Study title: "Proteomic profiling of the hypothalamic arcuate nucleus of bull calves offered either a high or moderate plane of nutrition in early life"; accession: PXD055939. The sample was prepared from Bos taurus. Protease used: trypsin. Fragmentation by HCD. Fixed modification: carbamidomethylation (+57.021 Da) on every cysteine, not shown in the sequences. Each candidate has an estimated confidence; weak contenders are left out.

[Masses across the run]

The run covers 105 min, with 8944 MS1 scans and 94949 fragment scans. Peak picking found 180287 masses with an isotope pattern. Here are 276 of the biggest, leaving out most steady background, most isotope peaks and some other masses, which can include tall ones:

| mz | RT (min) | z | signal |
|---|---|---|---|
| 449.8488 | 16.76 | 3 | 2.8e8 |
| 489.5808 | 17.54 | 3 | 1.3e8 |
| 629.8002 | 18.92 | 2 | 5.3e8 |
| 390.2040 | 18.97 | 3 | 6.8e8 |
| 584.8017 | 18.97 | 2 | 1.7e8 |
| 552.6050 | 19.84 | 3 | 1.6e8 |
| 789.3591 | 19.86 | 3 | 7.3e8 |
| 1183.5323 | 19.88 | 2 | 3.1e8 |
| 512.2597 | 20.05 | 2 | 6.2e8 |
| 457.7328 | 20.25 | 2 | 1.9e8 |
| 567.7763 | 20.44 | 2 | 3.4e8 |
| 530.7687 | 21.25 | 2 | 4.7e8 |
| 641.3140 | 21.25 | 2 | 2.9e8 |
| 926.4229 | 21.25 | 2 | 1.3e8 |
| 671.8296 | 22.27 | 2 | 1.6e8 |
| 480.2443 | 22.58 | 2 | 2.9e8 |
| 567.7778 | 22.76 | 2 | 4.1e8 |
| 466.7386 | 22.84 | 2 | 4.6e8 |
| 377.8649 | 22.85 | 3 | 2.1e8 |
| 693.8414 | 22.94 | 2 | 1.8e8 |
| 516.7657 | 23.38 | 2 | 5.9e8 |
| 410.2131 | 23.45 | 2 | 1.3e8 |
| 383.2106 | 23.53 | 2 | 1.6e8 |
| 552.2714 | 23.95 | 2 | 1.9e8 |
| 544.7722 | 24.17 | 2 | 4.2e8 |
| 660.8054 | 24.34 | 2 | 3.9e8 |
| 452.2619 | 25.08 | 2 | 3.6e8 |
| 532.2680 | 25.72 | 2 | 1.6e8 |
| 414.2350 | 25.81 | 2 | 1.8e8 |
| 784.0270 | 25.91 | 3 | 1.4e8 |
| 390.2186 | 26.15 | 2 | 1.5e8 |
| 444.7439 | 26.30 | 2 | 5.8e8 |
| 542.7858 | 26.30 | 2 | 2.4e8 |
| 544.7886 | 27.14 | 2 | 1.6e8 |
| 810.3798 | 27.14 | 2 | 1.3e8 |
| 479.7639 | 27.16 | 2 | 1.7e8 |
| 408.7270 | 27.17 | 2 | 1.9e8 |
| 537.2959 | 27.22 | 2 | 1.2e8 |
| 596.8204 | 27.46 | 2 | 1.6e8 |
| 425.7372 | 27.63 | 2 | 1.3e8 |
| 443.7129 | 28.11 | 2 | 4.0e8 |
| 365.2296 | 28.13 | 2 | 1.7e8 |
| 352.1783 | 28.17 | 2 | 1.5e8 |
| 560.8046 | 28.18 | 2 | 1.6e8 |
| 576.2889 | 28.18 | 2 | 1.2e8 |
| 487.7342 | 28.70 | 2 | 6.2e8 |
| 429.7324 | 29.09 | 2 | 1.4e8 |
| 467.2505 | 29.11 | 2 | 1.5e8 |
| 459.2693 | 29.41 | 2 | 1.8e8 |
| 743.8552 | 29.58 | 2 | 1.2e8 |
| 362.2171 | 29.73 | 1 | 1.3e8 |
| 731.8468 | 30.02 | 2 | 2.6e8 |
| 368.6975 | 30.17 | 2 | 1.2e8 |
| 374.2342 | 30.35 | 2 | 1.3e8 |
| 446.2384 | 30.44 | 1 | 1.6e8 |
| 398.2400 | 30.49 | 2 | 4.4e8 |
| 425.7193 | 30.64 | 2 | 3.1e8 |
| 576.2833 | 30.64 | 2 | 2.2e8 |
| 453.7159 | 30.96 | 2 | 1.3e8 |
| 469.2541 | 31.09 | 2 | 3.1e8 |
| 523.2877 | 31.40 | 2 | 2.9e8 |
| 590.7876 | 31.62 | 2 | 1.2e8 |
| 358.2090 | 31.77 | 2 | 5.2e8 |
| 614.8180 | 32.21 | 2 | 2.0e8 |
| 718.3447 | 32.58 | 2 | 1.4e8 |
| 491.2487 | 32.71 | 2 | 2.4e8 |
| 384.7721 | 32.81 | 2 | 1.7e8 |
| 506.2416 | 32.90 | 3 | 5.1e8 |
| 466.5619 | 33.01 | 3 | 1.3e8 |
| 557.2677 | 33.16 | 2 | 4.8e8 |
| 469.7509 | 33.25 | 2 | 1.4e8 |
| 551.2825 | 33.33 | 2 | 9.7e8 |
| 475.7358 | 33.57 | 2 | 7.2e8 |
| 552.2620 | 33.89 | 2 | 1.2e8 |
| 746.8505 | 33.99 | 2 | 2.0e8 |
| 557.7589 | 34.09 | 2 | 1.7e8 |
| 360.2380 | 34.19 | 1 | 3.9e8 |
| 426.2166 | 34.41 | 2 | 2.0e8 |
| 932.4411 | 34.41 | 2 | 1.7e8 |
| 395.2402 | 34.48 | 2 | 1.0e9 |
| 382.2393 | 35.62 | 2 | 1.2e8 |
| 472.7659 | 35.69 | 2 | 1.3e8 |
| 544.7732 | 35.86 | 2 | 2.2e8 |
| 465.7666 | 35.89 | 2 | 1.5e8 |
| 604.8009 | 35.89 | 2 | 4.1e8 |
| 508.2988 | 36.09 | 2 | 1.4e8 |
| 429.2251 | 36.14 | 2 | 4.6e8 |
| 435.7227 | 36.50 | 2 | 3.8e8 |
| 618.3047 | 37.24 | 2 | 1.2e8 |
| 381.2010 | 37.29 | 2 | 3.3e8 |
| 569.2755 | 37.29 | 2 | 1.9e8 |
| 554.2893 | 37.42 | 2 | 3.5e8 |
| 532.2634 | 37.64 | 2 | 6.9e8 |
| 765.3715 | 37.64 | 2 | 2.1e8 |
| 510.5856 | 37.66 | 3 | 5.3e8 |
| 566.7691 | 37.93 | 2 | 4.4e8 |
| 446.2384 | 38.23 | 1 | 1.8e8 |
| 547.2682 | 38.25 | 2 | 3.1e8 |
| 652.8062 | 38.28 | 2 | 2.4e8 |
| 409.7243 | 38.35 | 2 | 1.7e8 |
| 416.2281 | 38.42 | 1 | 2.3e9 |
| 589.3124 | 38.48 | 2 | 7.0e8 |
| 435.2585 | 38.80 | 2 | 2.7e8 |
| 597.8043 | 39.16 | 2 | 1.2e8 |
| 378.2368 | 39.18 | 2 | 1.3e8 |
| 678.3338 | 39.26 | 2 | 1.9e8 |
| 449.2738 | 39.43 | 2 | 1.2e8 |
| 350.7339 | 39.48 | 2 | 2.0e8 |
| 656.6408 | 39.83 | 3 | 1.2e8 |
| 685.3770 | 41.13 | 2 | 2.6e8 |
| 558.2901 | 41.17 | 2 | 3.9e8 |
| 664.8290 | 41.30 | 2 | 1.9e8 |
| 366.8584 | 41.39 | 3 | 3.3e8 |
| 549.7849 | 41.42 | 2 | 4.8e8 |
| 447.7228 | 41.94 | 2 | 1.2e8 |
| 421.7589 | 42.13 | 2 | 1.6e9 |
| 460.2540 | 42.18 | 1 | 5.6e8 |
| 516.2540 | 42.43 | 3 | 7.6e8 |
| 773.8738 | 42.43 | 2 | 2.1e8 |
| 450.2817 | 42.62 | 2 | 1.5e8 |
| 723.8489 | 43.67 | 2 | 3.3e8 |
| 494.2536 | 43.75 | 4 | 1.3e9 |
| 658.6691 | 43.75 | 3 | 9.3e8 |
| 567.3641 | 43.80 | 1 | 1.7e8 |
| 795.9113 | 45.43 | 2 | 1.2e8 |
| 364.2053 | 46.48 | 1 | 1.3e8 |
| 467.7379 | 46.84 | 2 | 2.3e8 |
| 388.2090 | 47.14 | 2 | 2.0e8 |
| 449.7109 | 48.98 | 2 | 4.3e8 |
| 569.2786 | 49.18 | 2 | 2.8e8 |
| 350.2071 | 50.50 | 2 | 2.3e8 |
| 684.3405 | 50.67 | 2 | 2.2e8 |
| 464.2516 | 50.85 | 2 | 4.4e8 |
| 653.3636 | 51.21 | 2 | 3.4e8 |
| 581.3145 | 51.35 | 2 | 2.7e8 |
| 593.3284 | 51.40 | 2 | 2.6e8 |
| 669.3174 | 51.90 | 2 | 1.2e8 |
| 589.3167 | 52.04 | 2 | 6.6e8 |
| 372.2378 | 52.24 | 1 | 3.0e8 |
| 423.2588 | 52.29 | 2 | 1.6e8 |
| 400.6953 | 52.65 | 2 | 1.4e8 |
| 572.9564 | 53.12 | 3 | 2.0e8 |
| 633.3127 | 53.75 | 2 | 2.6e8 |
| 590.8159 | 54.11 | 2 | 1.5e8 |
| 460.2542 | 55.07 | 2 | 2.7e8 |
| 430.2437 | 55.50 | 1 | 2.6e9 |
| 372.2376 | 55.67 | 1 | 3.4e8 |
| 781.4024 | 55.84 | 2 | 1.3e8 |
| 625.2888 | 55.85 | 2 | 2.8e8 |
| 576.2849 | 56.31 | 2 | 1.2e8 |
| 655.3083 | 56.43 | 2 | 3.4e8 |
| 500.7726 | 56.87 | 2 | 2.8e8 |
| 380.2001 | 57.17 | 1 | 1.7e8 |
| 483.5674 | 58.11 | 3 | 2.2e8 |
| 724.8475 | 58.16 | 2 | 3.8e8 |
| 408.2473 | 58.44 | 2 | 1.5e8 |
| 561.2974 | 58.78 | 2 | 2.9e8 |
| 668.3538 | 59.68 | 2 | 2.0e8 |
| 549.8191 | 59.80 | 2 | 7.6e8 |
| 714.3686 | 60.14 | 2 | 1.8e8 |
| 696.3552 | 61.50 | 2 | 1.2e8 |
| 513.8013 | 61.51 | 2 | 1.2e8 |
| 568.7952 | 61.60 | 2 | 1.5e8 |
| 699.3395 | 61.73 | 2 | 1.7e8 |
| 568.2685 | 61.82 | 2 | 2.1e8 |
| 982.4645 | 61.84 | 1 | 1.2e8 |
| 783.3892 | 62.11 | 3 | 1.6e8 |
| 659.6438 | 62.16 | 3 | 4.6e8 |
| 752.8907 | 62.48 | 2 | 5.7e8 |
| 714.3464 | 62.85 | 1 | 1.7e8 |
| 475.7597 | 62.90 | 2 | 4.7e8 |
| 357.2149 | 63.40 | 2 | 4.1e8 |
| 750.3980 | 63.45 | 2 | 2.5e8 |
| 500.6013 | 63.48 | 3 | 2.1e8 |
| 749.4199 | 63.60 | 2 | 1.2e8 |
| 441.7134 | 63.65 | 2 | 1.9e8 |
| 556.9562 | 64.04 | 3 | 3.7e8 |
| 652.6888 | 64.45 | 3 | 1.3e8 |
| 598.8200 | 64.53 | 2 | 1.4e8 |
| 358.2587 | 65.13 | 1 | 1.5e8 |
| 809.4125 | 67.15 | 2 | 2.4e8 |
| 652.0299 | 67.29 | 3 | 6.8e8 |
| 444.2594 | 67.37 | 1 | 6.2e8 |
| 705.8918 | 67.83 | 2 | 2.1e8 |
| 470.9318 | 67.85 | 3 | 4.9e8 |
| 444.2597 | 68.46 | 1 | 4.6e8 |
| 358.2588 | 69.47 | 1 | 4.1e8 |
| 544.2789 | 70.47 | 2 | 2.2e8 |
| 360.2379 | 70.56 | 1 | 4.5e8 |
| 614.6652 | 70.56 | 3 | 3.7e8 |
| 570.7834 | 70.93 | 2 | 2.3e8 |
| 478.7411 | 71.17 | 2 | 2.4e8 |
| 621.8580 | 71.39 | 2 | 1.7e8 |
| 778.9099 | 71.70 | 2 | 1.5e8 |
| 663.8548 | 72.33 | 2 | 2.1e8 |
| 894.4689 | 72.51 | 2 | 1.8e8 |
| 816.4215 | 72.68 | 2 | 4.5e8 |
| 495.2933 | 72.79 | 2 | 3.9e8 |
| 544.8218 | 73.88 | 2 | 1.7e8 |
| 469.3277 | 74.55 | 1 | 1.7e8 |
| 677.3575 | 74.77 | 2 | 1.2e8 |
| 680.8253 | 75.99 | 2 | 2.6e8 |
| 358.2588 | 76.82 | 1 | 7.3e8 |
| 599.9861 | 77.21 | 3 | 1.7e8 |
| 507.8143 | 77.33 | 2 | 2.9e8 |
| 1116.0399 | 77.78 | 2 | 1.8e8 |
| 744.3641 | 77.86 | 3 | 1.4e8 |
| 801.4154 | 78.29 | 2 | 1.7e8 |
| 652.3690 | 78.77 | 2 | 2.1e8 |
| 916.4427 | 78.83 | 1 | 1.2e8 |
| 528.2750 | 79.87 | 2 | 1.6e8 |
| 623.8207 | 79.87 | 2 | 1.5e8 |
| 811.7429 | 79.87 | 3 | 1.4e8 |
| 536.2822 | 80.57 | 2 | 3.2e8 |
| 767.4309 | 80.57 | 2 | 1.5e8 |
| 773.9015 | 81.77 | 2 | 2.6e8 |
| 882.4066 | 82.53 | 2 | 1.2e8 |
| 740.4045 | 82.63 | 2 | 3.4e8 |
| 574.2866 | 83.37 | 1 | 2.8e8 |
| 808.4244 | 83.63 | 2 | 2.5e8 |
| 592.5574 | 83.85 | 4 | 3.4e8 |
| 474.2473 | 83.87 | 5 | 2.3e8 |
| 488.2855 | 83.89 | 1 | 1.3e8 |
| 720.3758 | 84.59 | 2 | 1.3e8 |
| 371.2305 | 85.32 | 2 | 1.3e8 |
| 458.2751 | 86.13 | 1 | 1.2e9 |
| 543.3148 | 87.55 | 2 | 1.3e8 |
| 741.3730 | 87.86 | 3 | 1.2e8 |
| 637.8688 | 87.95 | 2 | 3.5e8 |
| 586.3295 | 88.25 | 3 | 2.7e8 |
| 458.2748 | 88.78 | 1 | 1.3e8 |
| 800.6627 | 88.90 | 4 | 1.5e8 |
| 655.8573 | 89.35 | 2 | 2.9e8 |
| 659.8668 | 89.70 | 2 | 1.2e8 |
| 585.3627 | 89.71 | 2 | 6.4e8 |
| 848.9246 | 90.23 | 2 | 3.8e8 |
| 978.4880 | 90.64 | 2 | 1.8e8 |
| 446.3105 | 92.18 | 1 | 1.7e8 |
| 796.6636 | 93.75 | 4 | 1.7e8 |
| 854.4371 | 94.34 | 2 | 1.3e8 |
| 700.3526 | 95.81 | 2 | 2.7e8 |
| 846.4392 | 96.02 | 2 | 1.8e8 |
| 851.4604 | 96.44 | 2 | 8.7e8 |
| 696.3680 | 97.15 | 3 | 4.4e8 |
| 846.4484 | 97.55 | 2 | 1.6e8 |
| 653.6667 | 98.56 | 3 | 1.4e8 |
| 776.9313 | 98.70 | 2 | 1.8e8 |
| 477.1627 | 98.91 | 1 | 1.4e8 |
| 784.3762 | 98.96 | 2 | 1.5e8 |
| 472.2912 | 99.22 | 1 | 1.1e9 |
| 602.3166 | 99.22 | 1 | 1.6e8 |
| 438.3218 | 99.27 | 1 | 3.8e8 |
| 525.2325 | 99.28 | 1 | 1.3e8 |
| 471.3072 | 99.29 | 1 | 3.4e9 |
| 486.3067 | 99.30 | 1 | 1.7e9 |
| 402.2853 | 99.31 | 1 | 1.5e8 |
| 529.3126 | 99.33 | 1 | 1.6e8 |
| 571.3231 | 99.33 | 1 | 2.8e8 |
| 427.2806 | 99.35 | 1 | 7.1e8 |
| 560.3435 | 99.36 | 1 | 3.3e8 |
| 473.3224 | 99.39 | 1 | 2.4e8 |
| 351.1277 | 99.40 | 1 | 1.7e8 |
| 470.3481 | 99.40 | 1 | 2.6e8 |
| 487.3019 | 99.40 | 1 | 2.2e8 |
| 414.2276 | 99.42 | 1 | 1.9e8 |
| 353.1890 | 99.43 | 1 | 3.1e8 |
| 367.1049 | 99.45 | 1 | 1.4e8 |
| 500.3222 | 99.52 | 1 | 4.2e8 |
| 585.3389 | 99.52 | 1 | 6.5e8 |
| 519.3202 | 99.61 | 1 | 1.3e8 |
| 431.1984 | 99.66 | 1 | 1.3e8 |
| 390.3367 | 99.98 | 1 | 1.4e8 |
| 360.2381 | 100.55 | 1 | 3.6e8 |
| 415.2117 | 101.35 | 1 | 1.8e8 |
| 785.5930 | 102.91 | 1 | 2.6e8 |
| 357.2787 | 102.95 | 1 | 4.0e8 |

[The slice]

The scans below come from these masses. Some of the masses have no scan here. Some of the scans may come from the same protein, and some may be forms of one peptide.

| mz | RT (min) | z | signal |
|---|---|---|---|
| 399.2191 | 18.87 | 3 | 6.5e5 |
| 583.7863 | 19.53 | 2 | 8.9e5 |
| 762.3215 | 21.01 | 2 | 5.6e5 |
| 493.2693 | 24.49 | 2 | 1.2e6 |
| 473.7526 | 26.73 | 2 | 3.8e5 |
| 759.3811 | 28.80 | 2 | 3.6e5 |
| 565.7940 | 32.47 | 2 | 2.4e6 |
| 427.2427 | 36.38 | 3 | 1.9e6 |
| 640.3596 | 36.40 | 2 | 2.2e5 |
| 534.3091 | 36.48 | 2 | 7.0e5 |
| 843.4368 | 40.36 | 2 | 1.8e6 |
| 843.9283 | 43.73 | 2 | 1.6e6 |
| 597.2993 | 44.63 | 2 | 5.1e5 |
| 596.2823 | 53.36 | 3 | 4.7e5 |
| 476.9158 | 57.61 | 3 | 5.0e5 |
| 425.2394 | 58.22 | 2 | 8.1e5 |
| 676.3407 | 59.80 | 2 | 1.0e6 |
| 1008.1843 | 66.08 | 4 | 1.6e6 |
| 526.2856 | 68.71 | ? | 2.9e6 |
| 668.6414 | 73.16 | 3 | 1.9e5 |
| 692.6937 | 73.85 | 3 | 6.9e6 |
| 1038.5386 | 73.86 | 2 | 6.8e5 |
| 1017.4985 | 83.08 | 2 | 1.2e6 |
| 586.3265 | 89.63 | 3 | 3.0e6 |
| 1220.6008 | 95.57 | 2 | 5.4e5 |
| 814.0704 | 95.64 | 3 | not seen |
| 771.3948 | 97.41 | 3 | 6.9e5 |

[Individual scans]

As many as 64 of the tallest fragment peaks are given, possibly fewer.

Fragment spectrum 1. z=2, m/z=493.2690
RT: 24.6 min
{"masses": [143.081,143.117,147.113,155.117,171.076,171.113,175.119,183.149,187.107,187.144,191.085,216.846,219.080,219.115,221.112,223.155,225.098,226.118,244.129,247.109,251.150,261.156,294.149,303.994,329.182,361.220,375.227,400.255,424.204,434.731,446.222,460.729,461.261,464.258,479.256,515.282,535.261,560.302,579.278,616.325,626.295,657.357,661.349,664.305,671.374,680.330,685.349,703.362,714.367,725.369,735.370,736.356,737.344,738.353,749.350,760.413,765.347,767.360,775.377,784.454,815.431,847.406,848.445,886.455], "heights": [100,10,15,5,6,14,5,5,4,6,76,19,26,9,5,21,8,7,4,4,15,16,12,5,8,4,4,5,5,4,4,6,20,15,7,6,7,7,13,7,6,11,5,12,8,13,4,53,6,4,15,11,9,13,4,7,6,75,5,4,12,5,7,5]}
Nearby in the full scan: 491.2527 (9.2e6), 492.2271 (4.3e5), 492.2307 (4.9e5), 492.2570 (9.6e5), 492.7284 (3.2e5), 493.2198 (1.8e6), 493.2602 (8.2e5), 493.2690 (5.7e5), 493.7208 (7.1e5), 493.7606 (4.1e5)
Ranked matches:
1. VATGPALDNK (confidence 0.99)
Assigned peaks: 147.11 y(1) +K; 261.16 y(2) +N; 560.30 y(5) +ALD; 657.36 y(6) +P; 714.37 y(7) +G; 815.43 y(8) +T; 886.46 y(9) +A; 171.11 b(2) +VA; 329.18 b(4) +TG; 244.13 y(2)-NH3; 434.73 y(9)-H2O++; 479.26 b(6)-H2O; 143.12 a(2)

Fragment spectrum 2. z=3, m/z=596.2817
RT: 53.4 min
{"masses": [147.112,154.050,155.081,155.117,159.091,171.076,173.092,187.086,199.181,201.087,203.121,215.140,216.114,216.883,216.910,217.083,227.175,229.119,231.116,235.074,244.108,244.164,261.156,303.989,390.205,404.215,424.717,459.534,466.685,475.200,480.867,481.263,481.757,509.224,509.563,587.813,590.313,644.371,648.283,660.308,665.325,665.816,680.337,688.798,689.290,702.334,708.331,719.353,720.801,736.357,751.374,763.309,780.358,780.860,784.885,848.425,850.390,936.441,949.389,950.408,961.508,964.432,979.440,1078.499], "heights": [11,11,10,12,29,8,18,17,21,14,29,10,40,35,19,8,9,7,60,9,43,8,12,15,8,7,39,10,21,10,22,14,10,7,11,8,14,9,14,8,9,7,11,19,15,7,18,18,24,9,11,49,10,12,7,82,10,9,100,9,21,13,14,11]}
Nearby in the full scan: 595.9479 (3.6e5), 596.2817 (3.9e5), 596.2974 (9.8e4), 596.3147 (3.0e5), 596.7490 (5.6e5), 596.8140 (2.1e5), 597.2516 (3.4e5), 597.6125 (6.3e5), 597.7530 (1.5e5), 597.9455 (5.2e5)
Ranked matches:
1. AEEQHLVEMEDTLNK via the M+1 peak (confidence 0.90)
Assigned peaks: 147.11 y(1) +K; 261.16 y(2) +N; 590.31 y(5) +DTL; 719.35 y(6) +E; 850.39 y(7) +M; 979.44 y(8) +E; 1078.50 y(9) +V; 201.09 b(2) +AE; 708.33 b(6); 936.44 b(8) +VE; 702.33 y(6)-NH3; 173.09 a(2); 680.34 a(6)

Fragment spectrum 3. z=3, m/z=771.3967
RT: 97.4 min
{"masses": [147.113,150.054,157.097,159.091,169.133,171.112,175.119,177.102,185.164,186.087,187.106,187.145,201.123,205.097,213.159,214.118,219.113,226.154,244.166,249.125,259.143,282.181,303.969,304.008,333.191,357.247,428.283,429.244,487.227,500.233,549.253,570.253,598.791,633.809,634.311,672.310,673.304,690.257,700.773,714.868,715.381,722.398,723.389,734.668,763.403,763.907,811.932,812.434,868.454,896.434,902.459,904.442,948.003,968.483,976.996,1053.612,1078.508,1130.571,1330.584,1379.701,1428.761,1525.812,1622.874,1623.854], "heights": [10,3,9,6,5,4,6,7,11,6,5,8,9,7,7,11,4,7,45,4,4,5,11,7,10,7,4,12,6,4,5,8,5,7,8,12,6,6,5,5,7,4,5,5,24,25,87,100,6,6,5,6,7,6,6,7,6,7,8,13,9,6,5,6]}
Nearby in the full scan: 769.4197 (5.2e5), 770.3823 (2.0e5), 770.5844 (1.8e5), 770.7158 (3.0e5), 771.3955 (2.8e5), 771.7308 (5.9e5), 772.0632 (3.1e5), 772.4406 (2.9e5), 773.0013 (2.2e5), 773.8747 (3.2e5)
Ranked matches:
1. GVGFGSGQPPPYDHLFEVALPK (confidence 0.99)
Assigned peaks: 147.11 y(1) +K; 244.17 y(2) +P; 357.25 y(3) +L; 428.28 y(4) +A; 1053.61 y(9); 1428.76 y(12) +PYD; 714.87 y(12)++; 1525.81 y(13) +P; 763.40 y(13)++; 1622.87 y(14) +P; 811.93 y(14)++; 948.00 y(17)++ +SGQ; 157.10 b(2) +GV; 214.12 b(3) +G; 226.15 y(2)-H2O; 487.23 b(6)-H2O; 672.31 b(8)-H2O; 673.30 b(8)-NH3; 282.18 internal-ALP; 570.25 internal-PPPYD; 763.91 y(13)++ M+1; 812.43 y(14)++ M+1

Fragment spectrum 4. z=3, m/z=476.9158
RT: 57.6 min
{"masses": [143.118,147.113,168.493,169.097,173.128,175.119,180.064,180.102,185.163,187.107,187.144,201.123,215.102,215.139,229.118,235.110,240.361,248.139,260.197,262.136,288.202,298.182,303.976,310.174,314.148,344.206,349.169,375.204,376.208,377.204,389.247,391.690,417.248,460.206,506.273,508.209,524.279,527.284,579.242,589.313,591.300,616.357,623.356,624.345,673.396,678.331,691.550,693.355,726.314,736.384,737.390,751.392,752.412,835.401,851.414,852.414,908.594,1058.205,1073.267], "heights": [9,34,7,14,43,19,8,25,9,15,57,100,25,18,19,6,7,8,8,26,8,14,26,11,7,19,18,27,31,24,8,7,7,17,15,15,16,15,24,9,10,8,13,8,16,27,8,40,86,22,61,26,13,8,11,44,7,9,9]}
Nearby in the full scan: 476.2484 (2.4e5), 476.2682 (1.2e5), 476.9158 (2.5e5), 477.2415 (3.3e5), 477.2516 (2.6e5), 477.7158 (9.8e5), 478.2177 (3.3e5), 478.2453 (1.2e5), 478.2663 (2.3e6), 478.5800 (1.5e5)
Ranked matches:
1. SLHSVVQSLESDK (confidence 0.99)
Assigned peaks: 147.11 y(1) +K; 262.14 y(2) +D; 349.17 y(3) +S; 591.30 y(5) +LE; 678.33 y(6) +S; 201.12 b(2) +SL; 524.28 b(5) +HSV; 623.36 b(6) +V; 376.21 b(7)++ +Q; 460.21 y(4)-H2O; 506.27 b(5)-H2O; 173.13 a(2)

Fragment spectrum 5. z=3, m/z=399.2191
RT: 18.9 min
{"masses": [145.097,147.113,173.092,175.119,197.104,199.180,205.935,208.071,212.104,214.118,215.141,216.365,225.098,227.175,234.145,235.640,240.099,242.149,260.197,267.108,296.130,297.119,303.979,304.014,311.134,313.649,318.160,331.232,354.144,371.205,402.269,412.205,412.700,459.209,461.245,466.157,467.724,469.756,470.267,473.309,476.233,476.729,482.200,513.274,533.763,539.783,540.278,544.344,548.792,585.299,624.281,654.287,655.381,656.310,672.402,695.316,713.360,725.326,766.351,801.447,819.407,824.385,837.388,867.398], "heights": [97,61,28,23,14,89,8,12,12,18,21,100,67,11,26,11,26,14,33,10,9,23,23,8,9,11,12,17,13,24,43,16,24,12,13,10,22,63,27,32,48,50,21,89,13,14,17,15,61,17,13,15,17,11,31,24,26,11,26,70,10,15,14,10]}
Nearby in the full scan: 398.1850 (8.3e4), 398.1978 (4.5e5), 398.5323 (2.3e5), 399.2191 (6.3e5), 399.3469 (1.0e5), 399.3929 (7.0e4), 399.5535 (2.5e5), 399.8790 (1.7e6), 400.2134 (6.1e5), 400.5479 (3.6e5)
Ranked matches:
1. LIQQGADVHSK (confidence 0.99)
Assigned peaks: 147.11 y(1) +K; 234.15 y(2) +S; 371.21 y(3) +H; 470.27 y(4) +V; 235.64 y(4)++; 585.30 y(5) +D; 713.36 y(7) +GA; 227.18 b(2) +LI; 824.39 y(8)-NH3; 412.21 y(8)-H2O++; 412.70 y(8)-NH3++; 476.23 y(9)-H2O++; 476.73 y(9)-NH3++; 199.18 a(2)
Likely co-fragmented peptide: TASHEQAAAALK (3+, m/z 399.88): 173.09 b(2); 260.20 y(2); 331.23 y(3); 402.27 y(4); 473.31 y(5); 544.34 y(6); 654.29 b(6); 672.40 y(7); 725.33 b(7); 801.45 y(8); 867.40 b(9)

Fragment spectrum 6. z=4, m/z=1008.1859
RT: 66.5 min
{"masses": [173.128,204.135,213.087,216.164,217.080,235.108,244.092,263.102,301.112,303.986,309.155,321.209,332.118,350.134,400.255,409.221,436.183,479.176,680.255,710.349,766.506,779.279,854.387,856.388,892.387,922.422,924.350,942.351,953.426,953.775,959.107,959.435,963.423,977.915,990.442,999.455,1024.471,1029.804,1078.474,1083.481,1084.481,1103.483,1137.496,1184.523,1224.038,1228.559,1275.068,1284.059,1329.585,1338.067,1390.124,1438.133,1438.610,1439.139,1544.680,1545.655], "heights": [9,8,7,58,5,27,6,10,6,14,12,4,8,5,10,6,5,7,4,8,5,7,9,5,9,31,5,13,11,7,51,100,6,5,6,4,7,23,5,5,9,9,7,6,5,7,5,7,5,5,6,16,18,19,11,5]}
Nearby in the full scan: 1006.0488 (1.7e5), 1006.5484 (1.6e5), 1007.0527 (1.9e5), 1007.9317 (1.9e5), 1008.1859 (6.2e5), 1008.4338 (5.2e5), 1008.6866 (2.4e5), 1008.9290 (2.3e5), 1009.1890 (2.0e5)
Ranked matches: no peptide assigned

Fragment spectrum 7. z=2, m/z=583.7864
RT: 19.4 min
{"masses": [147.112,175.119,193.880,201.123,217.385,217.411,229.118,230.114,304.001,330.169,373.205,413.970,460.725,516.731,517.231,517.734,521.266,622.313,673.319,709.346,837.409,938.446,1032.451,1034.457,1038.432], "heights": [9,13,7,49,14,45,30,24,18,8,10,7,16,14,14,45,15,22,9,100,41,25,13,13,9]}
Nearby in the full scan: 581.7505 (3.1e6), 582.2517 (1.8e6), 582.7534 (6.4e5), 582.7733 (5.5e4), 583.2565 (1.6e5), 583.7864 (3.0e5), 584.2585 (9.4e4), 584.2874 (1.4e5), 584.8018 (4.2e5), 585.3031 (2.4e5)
Ranked matches:
1. DLTQSTSSTAR (confidence 0.99)
Assigned peaks: 175.12 y(1) +R; 521.27 y(5); 622.31 y(6) +T; 709.35 y(7) +S; 837.41 y(8) +Q; 938.45 y(9) +T; 229.12 b(2) +DL; 330.17 b(3) +T; 460.73 y(9)-H2O++; 201.12 a(2); 230.11 internal-TQ

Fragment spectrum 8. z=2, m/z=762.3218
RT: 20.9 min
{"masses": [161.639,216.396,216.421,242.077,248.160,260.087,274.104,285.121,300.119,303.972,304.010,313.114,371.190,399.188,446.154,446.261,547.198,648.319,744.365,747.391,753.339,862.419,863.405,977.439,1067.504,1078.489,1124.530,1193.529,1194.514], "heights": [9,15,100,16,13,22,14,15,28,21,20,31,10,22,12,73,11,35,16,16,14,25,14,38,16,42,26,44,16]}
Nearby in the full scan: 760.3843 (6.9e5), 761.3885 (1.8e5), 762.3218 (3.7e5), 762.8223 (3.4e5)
Ranked matches:
1. GDSADTDDVSDPTTK (confidence 0.99)
Assigned peaks: 248.16 y(2) +TK; 446.26 y(4) +PT; 648.32 y(6) +SD; 747.39 y(7) +V; 862.42 y(8) +D; 977.44 y(9) +D; 1078.49 y(10) +T; 1193.53 y(11) +D; 260.09 b(3) +GDS; 446.15 b(5) +AD; 547.20 b(6) +T; 242.08 b(3)-H2O; 313.11 b(4)-H2O; 274.10 internal-DSA; 300.12 internal-SDP; 399.19 internal-VSDP

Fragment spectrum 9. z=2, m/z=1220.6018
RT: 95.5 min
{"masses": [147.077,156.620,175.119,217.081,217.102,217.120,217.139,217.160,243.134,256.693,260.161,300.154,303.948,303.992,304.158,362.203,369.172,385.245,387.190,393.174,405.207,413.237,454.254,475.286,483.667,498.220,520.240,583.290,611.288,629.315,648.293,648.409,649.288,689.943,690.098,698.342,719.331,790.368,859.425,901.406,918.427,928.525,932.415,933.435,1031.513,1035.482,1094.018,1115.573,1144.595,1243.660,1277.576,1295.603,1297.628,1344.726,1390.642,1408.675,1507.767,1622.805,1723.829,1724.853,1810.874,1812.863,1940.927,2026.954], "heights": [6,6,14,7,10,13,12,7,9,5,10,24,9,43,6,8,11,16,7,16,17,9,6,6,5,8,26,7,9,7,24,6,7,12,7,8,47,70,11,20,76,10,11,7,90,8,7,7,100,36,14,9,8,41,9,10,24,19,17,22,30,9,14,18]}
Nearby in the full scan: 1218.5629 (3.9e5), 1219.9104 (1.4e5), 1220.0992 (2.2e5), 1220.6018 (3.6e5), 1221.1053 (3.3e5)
Ranked matches:
1. LEGLSESTDYTVLLQAAQDTER via the M+1 peak (confidence 0.99)
Assigned peaks: 175.12 y(1) +R; 304.16 y(2) +E; 405.21 y(3) +T; 520.24 y(4) +D; 648.29 y(5) +Q; 719.33 y(6) +A; 790.37 y(7) +A; 918.43 y(8) +Q; 1031.51 y(9) +L; 1144.60 y(10) +L; 1243.66 y(11) +V; 1344.73 y(12) +T; 1507.77 y(13) +Y; 1622.81 y(14) +D; 1723.83 y(15) +T; 1810.87 y(16) +S; 2026.95 y(18) +SE; 243.13 b(2) +LE; 300.15 b(3) +G; 413.24 b(4) +L; 629.32 b(6) +SE; 932.42 b(9) +STD; 1295.60 b(12) +YTV; 1408.68 b(13) +L; 901.41 y(8)-NH3; 698.34 b(7)-H2O; 1277.58 b(12)-H2O; 385.25 a(4); 217.08 internal-SE; 387.19 internal-EGLS

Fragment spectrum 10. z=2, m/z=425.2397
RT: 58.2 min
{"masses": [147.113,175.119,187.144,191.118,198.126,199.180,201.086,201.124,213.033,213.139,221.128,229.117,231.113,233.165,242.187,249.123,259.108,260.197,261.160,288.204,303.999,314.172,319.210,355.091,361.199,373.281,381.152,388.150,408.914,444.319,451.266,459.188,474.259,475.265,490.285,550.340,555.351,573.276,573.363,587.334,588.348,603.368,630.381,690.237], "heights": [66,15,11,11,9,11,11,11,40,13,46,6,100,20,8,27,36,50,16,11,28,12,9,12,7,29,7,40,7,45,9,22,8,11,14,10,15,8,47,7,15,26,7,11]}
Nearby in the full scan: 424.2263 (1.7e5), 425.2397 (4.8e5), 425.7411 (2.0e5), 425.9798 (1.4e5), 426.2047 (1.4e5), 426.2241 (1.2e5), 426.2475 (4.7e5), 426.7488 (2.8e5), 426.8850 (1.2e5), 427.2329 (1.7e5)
Ranked matches:
1. EFEALIK (confidence 0.95)
Assigned peaks: 147.11 y(1) +K; 260.20 y(2) +I; 373.28 y(3) +L; 444.32 y(4) +A; 573.36 y(5) +E; 242.19 y(2)-H2O; 555.35 y(5)-H2O; 259.11 b(2)-H2O; 388.15 b(3)-H2O; 459.19 b(4)-H2O; 249.12 a(2); 201.09 internal-EA; 314.17 internal-EAL

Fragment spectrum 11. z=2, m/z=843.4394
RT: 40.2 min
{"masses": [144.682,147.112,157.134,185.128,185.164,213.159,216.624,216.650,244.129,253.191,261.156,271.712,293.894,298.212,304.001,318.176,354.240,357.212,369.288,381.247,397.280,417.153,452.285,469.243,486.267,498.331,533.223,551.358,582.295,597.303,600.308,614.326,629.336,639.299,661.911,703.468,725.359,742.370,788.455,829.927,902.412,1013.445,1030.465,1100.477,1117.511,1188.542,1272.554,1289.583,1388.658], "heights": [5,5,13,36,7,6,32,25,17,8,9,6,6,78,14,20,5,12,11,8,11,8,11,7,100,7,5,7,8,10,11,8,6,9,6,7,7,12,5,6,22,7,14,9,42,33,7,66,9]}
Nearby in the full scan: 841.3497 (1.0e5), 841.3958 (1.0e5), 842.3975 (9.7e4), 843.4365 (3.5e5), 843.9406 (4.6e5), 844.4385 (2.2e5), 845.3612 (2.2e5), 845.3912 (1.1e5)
Ranked matches:
1. ALLVTASQCQQPAGNK (confidence 0.99)
Assigned peaks: 147.11 y(1) +K; 261.16 y(2) +N; 318.18 y(3) +G; 486.27 y(5) +PA; 614.33 y(6) +Q; 902.41 y(8) +CQ; 1030.47 y(9) +Q; 1117.51 y(10) +S; 1188.54 y(11) +A; 1289.58 y(12) +T; 1388.66 y(13) +V; 185.13 b(2) +AL; 298.21 b(3) +L; 397.28 b(4) +V; 498.33 b(5) +T; 244.13 y(2)-NH3; 469.24 y(5)-NH3; 597.30 y(6)-NH3; 725.36 y(7)-NH3; 1013.45 y(9)-NH3; 1100.48 y(10)-NH3; 1272.55 y(12)-NH3; 551.36 b(6)-H2O; 157.13 a(2); 369.29 a(4); 185.16 internal-LV-CO; 213.16 internal-LV; 417.15 internal-QCQ

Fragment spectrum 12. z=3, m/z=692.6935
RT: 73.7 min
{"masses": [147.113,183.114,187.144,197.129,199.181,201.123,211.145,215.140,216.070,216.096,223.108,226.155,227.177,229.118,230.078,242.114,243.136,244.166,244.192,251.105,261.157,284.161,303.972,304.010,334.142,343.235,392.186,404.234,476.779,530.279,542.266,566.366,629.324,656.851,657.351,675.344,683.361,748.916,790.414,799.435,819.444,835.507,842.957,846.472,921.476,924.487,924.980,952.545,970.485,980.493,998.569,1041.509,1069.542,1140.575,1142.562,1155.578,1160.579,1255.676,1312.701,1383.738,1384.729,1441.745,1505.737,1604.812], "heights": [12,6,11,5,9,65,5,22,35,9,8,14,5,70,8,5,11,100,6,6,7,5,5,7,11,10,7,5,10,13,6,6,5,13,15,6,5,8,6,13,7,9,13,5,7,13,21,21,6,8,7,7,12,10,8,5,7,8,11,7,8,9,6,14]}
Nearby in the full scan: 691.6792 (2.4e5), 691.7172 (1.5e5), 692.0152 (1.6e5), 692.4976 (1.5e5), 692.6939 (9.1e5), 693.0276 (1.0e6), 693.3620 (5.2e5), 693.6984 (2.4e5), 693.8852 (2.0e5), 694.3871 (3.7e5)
Ranked matches:
1. VEYSTLAGEQYHELLVPK (confidence 0.99)
Assigned peaks: 147.11 y(1) +K; 244.17 y(2) +P; 343.24 y(3) +V; 835.51 y(7); 998.57 y(8) +Y; 1255.68 y(10) +EQ; 1312.70 y(11) +G; 656.85 y(11)++; 1383.74 y(12) +A; 748.92 y(13)++ +L; 799.44 y(14)++ +T; 842.96 y(15)++ +S; 924.49 y(16)++ +Y; 229.12 b(2) +VE; 392.19 b(3) +Y; 226.16 y(2)-H2O; 683.36 y(12)-H2O++; 980.49 y(17)-NH3++; 675.34 b(6)-H2O; 201.12 a(2); 187.14 internal-TL-CO; 197.13 internal-VP; 199.18 internal-LL-CO; 215.14 internal-TL; 223.11 internal-YS-CO; 227.18 internal-LL; 243.14 internal-EL; 251.11 internal-YS; 657.35 y(11)++ M+1

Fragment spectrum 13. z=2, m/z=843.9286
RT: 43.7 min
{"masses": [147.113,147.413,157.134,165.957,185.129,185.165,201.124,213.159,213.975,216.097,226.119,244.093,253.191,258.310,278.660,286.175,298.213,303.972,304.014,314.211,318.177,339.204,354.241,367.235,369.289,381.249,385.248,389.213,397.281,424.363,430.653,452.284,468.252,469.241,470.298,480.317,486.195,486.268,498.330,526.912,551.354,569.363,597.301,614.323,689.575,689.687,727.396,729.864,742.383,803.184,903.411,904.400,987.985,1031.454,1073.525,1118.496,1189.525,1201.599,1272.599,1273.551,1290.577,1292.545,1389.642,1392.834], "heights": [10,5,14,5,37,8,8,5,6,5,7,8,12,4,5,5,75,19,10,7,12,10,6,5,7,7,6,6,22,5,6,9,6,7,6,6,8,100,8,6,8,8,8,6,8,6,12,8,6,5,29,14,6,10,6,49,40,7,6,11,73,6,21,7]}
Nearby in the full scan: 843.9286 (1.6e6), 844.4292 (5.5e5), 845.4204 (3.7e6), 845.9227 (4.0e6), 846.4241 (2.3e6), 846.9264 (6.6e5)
Relative to scan 11, the neutral mass is about 0.98 Da heavier. Recurring here: that scan's b(2), b(3), b(4), b(5), y(1), y(3), y(5) and y(6). Moved by the same mass: that scan's y(8) to 903.41, y(9) to 1031.45, y(10) to 1118.50, y(11) to 1189.53, y(12) to 1290.58.
Ranked matches:
1. ALLVTASQCQ[+0.9840]QPAGNK (confidence 0.65)
2. ALLVTASQ[+0.9840]CQQPAGNK (confidence 0.35)
Assigned peaks, assuming the first: 147.11 y(1) +K; 318.18 y(3) +GN; 389.21 y(4) +A; 486.27 y(5) +P; 614.32 y(6) +Q; 903.41 y(8) +CQ[+0.9840]; 1031.45 y(9) +Q; 1118.50 y(10) +S; 1189.53 y(11) +A; 1290.58 y(12) +T; 1389.64 y(13) +V; 185.13 b(2) +AL; 298.21 b(3) +L; 397.28 b(4) +V; 498.33 b(5) +T; 569.36 b(6) +A; 1073.53 b(10); 1201.60 b(11) +Q; 469.24 y(5)-NH3; 597.30 y(6)-NH3; 1273.55 y(12)-NH3; 480.32 b(5)-H2O; 551.35 b(6)-H2O; 157.13 a(2); 185.17 internal-LV-CO; 201.12 internal-VT; 213.16 internal-LV; 216.10 internal-SQ; 226.12 internal-QP; 385.25 internal-LVTA

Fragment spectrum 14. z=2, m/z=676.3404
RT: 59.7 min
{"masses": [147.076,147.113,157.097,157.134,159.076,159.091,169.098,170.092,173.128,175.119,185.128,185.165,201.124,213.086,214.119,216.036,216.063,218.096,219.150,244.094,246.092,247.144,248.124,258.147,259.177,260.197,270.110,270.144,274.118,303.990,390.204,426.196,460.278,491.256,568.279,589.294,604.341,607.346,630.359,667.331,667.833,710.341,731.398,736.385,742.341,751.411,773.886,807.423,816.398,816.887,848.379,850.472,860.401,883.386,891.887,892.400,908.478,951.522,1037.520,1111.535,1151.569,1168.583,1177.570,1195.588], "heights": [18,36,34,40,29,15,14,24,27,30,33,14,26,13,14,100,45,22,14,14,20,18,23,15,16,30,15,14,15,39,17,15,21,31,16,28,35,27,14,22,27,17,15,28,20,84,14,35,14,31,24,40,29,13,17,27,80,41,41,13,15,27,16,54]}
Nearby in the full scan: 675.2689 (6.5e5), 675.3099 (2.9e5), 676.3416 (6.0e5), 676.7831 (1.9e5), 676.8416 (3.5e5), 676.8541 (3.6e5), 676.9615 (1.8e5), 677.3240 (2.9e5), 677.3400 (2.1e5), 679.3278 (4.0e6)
Ranked matches:
1. GVGTETAEFAELK (confidence 0.99)
Assigned peaks: 147.11 y(1) +K; 260.20 y(2) +L; 460.28 y(4) +AE; 607.35 y(5) +F; 736.39 y(6) +E; 807.42 y(7) +A; 908.48 y(8) +T; 1037.52 y(9) +E; 1195.59 y(11) +GT; 157.10 b(2) +GV; 214.12 b(3) +G; 892.40 b(9); 1177.57 y(11)-H2O; 589.29 y(11)-H2O++; 426.20 b(5)-H2O; 667.33 prec-H2O++; 667.83 prec-NH3++; 258.15 internal-VGT

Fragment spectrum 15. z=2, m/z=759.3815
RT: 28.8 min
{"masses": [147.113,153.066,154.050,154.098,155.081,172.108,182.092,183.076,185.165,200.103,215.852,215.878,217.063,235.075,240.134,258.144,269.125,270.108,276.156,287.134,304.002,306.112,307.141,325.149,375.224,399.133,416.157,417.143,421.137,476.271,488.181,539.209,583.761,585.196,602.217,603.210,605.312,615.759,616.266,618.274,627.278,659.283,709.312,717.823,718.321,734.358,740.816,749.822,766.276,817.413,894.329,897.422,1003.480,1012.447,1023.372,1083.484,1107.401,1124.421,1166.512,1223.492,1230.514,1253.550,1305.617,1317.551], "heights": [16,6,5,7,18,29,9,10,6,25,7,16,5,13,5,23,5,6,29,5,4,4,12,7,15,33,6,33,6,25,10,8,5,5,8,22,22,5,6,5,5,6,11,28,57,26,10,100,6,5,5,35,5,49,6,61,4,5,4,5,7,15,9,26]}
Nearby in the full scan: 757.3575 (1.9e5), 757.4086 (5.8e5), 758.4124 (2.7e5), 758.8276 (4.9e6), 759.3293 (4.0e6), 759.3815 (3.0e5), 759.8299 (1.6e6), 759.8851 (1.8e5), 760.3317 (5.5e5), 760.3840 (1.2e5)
Ranked matches:
1. VIGGSTGEVAQDTQR (confidence 0.60)
Assigned peaks: 817.41 y(7); 1003.48 y(9) +GE; 1305.62 y(13); 185.17 a(2)
Likely co-fragmented peptide: QASM[+15.9949]ADYEETVEK (2+, m/z 758.83): 147.11 y(1); 200.10 b(2); 276.16 y(2); 287.13 b(3); 375.22 y(3); 476.27 y(4); 605.31 y(5); 734.36 y(6); 897.42 y(7); 1012.45 y(8); 1083.48 y(9); 1230.51 y(10); 1317.55 y(11)

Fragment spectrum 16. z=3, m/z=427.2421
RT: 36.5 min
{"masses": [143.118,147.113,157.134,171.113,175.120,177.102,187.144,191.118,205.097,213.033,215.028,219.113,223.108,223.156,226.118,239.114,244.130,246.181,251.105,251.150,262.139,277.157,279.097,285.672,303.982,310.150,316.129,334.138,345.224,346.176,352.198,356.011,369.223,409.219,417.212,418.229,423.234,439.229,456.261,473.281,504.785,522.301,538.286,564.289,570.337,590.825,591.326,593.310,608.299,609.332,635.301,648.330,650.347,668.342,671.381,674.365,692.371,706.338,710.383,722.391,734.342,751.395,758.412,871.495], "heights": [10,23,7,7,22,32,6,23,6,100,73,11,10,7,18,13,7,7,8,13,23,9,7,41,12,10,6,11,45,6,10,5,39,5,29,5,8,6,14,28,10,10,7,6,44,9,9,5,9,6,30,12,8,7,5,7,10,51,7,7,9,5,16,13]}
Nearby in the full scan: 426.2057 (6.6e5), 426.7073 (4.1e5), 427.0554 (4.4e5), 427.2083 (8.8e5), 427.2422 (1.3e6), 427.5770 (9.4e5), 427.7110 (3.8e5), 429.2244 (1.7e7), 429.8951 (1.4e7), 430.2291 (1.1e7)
Ranked matches:
1. VATHLSTPQGLR (confidence 0.99)
Assigned peaks: 175.12 y(1) +R; 345.22 y(3) +GL; 473.28 y(4) +Q; 570.34 y(5) +P; 285.67 y(5)++; 671.38 y(6) +T; 758.41 y(7) +S; 871.50 y(8) +L; 504.79 y(9)++ +H; 590.83 y(11)++ +AT; 171.11 b(2) +VA; 409.22 b(4) +TH; 522.30 b(5) +L; 609.33 b(6) +S; 710.38 b(7) +T; 456.26 y(4)-NH3; 277.16 y(5)-NH3++; 591.33 b(6)-H2O; 692.37 b(7)-H2O; 143.12 a(2); 310.15 internal-ATH; 352.20 internal-THL; 423.23 internal-ATHL; 439.23 internal-THLS

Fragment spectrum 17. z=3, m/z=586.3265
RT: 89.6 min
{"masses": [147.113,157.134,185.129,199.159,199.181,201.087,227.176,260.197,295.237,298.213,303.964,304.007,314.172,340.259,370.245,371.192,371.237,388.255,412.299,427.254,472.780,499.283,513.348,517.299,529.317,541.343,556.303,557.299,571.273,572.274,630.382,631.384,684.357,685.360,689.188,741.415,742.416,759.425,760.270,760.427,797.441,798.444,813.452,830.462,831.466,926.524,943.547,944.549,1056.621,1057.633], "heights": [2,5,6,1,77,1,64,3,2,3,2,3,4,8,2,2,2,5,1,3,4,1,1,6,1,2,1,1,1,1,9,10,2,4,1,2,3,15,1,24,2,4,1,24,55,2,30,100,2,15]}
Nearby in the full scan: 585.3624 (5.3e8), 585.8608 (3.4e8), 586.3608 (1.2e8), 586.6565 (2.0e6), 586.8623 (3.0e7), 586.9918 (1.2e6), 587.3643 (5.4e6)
Ranked matches:
1. VLFAISEASRIFFEK (confidence 0.85)
Assigned peaks: 147.11 y(1) +K; 499.28 y(8)++; 631.38 b(6); 760.43 b(7) +E; 831.47 b(8) +A; 741.42 b(13)++; 742.42 b(7)-H2O; 813.45 b(8)-H2O
Likely co-fragmented peptide: ILLAELEQLK (2+, m/z 585.36): 227.18 b(2); 260.20 y(2); 340.26 b(3); 388.26 y(3); 517.30 y(4); 630.38 y(5); 759.43 y(6); 830.46 y(7); 943.55 y(8)

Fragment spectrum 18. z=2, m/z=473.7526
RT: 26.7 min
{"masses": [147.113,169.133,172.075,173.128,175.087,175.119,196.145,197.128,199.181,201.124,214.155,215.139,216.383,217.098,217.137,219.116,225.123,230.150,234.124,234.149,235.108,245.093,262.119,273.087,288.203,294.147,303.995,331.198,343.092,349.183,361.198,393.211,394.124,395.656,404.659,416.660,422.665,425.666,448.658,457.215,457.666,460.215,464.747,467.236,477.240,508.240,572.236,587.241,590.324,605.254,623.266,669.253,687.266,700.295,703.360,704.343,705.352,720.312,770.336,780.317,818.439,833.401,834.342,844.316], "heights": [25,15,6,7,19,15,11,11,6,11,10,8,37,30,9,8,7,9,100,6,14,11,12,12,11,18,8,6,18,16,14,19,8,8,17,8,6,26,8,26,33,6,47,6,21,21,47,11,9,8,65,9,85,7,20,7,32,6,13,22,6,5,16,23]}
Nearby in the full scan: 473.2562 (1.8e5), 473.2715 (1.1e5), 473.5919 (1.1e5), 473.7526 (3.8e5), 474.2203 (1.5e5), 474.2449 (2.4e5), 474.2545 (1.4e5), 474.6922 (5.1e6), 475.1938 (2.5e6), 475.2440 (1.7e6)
Ranked matches:
1. QLDIQSSR (confidence 0.90)
Assigned peaks: 175.12 y(1) +R; 349.18 y(3) +SS; 477.24 y(4) +Q; 590.32 y(5) +I; 705.35 y(6) +D; 818.44 y(7) +L; 460.22 y(4)-NH3; 225.12 b(2)-NH3; 214.16 a(2); 464.75 prec-H2O++

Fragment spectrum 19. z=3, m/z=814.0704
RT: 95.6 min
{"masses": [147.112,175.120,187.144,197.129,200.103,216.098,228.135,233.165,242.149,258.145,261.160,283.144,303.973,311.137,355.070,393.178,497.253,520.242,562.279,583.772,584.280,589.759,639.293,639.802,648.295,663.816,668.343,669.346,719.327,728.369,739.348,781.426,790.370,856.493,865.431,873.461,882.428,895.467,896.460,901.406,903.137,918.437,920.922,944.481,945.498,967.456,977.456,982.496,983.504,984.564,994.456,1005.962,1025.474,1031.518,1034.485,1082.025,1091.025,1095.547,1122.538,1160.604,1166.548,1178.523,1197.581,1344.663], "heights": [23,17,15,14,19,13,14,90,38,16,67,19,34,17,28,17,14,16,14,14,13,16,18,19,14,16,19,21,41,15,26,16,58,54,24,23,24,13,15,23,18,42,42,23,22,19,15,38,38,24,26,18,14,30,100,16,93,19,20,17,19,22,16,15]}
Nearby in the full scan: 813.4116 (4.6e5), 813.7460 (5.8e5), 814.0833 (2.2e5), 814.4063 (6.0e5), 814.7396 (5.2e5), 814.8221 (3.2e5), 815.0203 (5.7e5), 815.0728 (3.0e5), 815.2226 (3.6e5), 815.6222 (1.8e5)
Ranked matches:
1. LEGLSESTDYTVLLQAAQDTER via the M+1 peak (confidence 0.90)
Assigned peaks: 175.12 y(1) +R; 520.24 y(4) +DTE; 648.30 y(5) +Q; 719.33 y(6) +A; 790.37 y(7) +A; 918.44 y(8) +Q; 1031.52 y(9) +L; 901.41 y(8)-NH3; 1178.52 b(11)-H2O

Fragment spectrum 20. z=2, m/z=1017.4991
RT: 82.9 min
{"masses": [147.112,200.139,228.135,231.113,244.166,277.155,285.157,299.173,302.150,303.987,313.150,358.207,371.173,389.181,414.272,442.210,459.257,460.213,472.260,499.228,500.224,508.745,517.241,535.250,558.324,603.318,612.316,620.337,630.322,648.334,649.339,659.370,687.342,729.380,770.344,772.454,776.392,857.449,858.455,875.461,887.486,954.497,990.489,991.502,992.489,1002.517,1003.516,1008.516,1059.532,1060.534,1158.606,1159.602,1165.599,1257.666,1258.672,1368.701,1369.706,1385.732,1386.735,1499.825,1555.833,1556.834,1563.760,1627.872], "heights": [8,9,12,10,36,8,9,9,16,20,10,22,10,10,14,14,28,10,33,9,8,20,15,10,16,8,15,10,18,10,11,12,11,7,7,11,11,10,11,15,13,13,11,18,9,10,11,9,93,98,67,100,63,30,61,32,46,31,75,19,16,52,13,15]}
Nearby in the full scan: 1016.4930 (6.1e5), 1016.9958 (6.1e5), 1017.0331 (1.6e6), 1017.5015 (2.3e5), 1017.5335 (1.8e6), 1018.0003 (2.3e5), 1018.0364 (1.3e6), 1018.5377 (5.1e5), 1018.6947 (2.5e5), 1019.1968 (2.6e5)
Ranked matches:
1. IYYGGSEVPNPGITFTYR (confidence 0.90)
Assigned peaks: 687.34 y(5); 857.45 y(7) +GI; 954.50 y(8) +P; 1165.60 y(10) +PN; 277.16 b(2) +IY; 770.34 b(7); 1008.52 prec-H2O++; 858.46 y(7) M+1
Likely co-fragmented peptide: NIGWGTDQGIGGFGEEPGIK (2+, m/z 1016.49): 147.11 y(1); 228.14 b(2); 285.16 b(3); 414.27 y(4); 729.38 y(7); 990.49 y(10)

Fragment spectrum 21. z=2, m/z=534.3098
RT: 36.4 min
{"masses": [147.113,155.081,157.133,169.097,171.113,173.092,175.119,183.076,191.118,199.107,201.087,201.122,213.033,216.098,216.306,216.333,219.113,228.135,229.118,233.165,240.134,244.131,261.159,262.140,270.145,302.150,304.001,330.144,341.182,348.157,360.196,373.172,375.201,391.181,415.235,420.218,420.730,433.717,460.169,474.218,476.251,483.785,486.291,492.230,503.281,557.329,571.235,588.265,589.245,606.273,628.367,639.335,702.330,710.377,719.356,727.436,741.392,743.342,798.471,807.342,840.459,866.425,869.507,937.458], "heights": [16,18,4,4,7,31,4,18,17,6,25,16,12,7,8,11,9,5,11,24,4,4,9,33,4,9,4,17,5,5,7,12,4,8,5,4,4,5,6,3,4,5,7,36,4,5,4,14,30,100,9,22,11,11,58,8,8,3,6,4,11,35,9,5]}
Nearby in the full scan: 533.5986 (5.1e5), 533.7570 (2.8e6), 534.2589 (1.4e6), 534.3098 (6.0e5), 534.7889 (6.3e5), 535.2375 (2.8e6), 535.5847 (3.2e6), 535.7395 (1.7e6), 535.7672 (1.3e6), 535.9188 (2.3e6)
Ranked matches:
1. TPAAVAAPIEK (confidence 0.90)
Assigned peaks: 147.11 y(1) +K; 486.29 y(4) +PIE; 557.33 y(5) +A; 628.37 y(6) +A; 727.44 y(7) +V; 798.47 y(8) +A; 869.51 y(9) +A; 483.79 y(10)++ +P; 199.11 b(2) +TP; 270.15 b(3) +A; 341.18 b(4) +A; 171.11 a(2)
Likely co-fragmented peptide: EAFLNTEDK (2+, m/z 533.76): 201.09 b(2); 262.14 y(2); 348.16 b(3); 391.18 y(3); 492.23 y(4); 606.27 y(5); 719.36 y(6); 866.43 y(7); 937.46 y(8)

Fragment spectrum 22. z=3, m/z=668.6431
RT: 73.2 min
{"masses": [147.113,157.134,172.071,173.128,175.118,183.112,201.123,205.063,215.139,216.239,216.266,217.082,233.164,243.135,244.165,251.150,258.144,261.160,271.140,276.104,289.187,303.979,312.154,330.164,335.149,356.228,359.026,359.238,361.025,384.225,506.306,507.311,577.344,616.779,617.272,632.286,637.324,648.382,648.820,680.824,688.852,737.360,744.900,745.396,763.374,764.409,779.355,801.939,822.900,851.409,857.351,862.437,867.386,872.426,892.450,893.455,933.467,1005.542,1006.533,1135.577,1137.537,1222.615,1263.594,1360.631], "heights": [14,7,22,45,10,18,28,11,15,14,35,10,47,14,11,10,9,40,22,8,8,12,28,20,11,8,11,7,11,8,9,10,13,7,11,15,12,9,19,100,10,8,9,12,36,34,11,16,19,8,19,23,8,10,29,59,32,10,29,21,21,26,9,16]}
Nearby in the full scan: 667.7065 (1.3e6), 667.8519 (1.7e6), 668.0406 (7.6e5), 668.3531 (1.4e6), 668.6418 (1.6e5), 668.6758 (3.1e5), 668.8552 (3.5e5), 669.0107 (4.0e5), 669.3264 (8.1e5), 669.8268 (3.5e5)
Ranked matches:
1. GNVFLTSHQYPFYDCR (confidence 0.90)
Assigned peaks: 175.12 y(1) +R; 335.15 y(2) +C; 857.35 y(6); 867.39 y(13)++; 172.07 b(2) +GN; 271.14 b(3) +V
Likely co-fragmented peptide: ISEIEDAAFLAR (2+, m/z 667.85): 201.12 b(2); 330.16 b(3); 359.24 y(3); 506.31 y(4); 577.34 y(5); 648.38 y(6); 892.45 y(8)

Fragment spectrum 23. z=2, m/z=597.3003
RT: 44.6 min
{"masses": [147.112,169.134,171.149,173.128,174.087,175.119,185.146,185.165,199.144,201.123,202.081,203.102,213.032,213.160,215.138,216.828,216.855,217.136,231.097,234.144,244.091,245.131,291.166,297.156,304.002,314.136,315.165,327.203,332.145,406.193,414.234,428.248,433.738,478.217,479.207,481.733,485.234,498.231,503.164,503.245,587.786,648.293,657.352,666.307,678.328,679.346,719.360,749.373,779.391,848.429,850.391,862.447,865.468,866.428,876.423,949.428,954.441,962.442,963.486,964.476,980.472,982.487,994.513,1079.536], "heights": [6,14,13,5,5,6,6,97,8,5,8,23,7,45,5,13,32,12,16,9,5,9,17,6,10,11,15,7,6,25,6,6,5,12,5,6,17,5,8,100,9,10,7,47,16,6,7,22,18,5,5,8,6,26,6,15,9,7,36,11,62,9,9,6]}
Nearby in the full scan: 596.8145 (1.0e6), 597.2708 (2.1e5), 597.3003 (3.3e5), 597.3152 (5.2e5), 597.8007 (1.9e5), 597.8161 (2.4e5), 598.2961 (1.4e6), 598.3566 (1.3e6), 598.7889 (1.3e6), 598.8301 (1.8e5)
Ranked matches:
1. TETLASLEDSK (confidence 0.99)
Assigned peaks: 147.11 y(1) +K; 234.14 y(2) +S; 478.22 y(4) +ED; 678.33 y(6) +SL; 749.37 y(7) +A; 862.45 y(8) +L; 963.49 y(9) +T; 231.10 b(2) +TE; 332.15 b(3) +T; 314.14 b(3)-H2O; 203.10 a(2)

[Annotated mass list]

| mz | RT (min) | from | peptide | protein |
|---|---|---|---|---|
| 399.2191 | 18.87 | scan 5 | LIQQGADVHSK | TSC1 |
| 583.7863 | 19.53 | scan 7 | DLTQSTSSTAR | MYOF |
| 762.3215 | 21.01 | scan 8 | GDSADTDDVSDPTTK | CPD |
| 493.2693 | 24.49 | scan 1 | VATGPALDNK | PLXNB2 |
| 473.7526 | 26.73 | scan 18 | QLDIQSSR | ZC3H14 |
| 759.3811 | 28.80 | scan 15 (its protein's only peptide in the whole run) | VIGGSTGEVAQDTQR (uncertain) | ASAP3, if the peptide is right (rests on one peptide) |
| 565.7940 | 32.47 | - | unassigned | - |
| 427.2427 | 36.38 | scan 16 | VATHLSTPQGLR | TNR |
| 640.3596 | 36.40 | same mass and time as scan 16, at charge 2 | VATHLSTPQGLR | TNR |
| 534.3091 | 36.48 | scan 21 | TPAAVAAPIEK | CLIP1 |
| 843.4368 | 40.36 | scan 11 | ALLVTASQCQQPAGNK | CAP1 |
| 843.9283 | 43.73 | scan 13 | ALLVTASQCQ[+0.9840]QPAGNK (site uncertain) | CAP1 |
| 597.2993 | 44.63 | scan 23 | TETLASLEDSK | CLIP1 |
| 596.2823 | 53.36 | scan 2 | AEEQHLVEMEDTLNK via the M+1 peak | CLIP1 |
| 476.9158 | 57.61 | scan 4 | SLHSVVQSLESDK | CLIP1 |
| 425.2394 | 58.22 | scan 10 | EFEALIK | CPD |
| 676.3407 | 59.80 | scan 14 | GVGTETAEFAELK | CLIP1 |
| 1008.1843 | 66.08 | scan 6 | unassigned | - |
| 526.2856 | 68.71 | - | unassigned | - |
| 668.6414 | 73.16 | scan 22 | GNVFLTSHQYPFYDCR | PLXNB2 |
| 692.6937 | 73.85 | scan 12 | VEYSTLAGEQYHELLVPK | TNR |
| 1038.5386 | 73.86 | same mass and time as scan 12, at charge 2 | VEYSTLAGEQYHELLVPK | TNR |
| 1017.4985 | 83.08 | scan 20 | IYYGGSEVPNPGITFTYR | PLXNB2 |
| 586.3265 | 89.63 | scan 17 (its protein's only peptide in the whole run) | VLFAISEASRIFFEK | DISP1 (rests on one peptide) |
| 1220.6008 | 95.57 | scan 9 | LEGLSESTDYTVLLQAAQDTER via the M+1 peak | TNR |
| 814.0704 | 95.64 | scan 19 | LEGLSESTDYTVLLQAAQDTER via the M+1 peak | TNR |
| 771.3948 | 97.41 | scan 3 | GVGFGSGQPPPYDHLFEVALPK | TSC1 |

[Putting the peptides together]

- Scans 1, 20 and 22: 3 peptides of Plexin-B2 (PLXNB2, G3X755). These scans cover residues 162-171, 700-715 and 1063-1080 of its 1938 residues.
- Scans 2, 4, 14, 21 and 23: 5 peptides of CAP-Gly domain containing linker protein 1 (CLIP1, A0A3Q1LQZ3). These scans cover residues 25-35, 602-614, 674-688, 1813-1823 and 2010-2022 of its 2180 residues.
- Scans 3 and 5: 2 peptides of TSC complex subunit 1 (TSC1, A0AAA9SWW0). These scans cover residues 590-611 and 649-659 of its 1160 residues.
- Scans 8 and 10: 2 peptides of Carboxypeptidase D (CPD, E1BLR9). These scans cover residues 885-906 of its 1377 residues.
- Scans 9, 12, 16 and 19: 3 peptides of Tenascin-R (TNR, E1BKN2). These scans cover residues 411-422, 626-643 and 1096-1117 of its 1358 residues.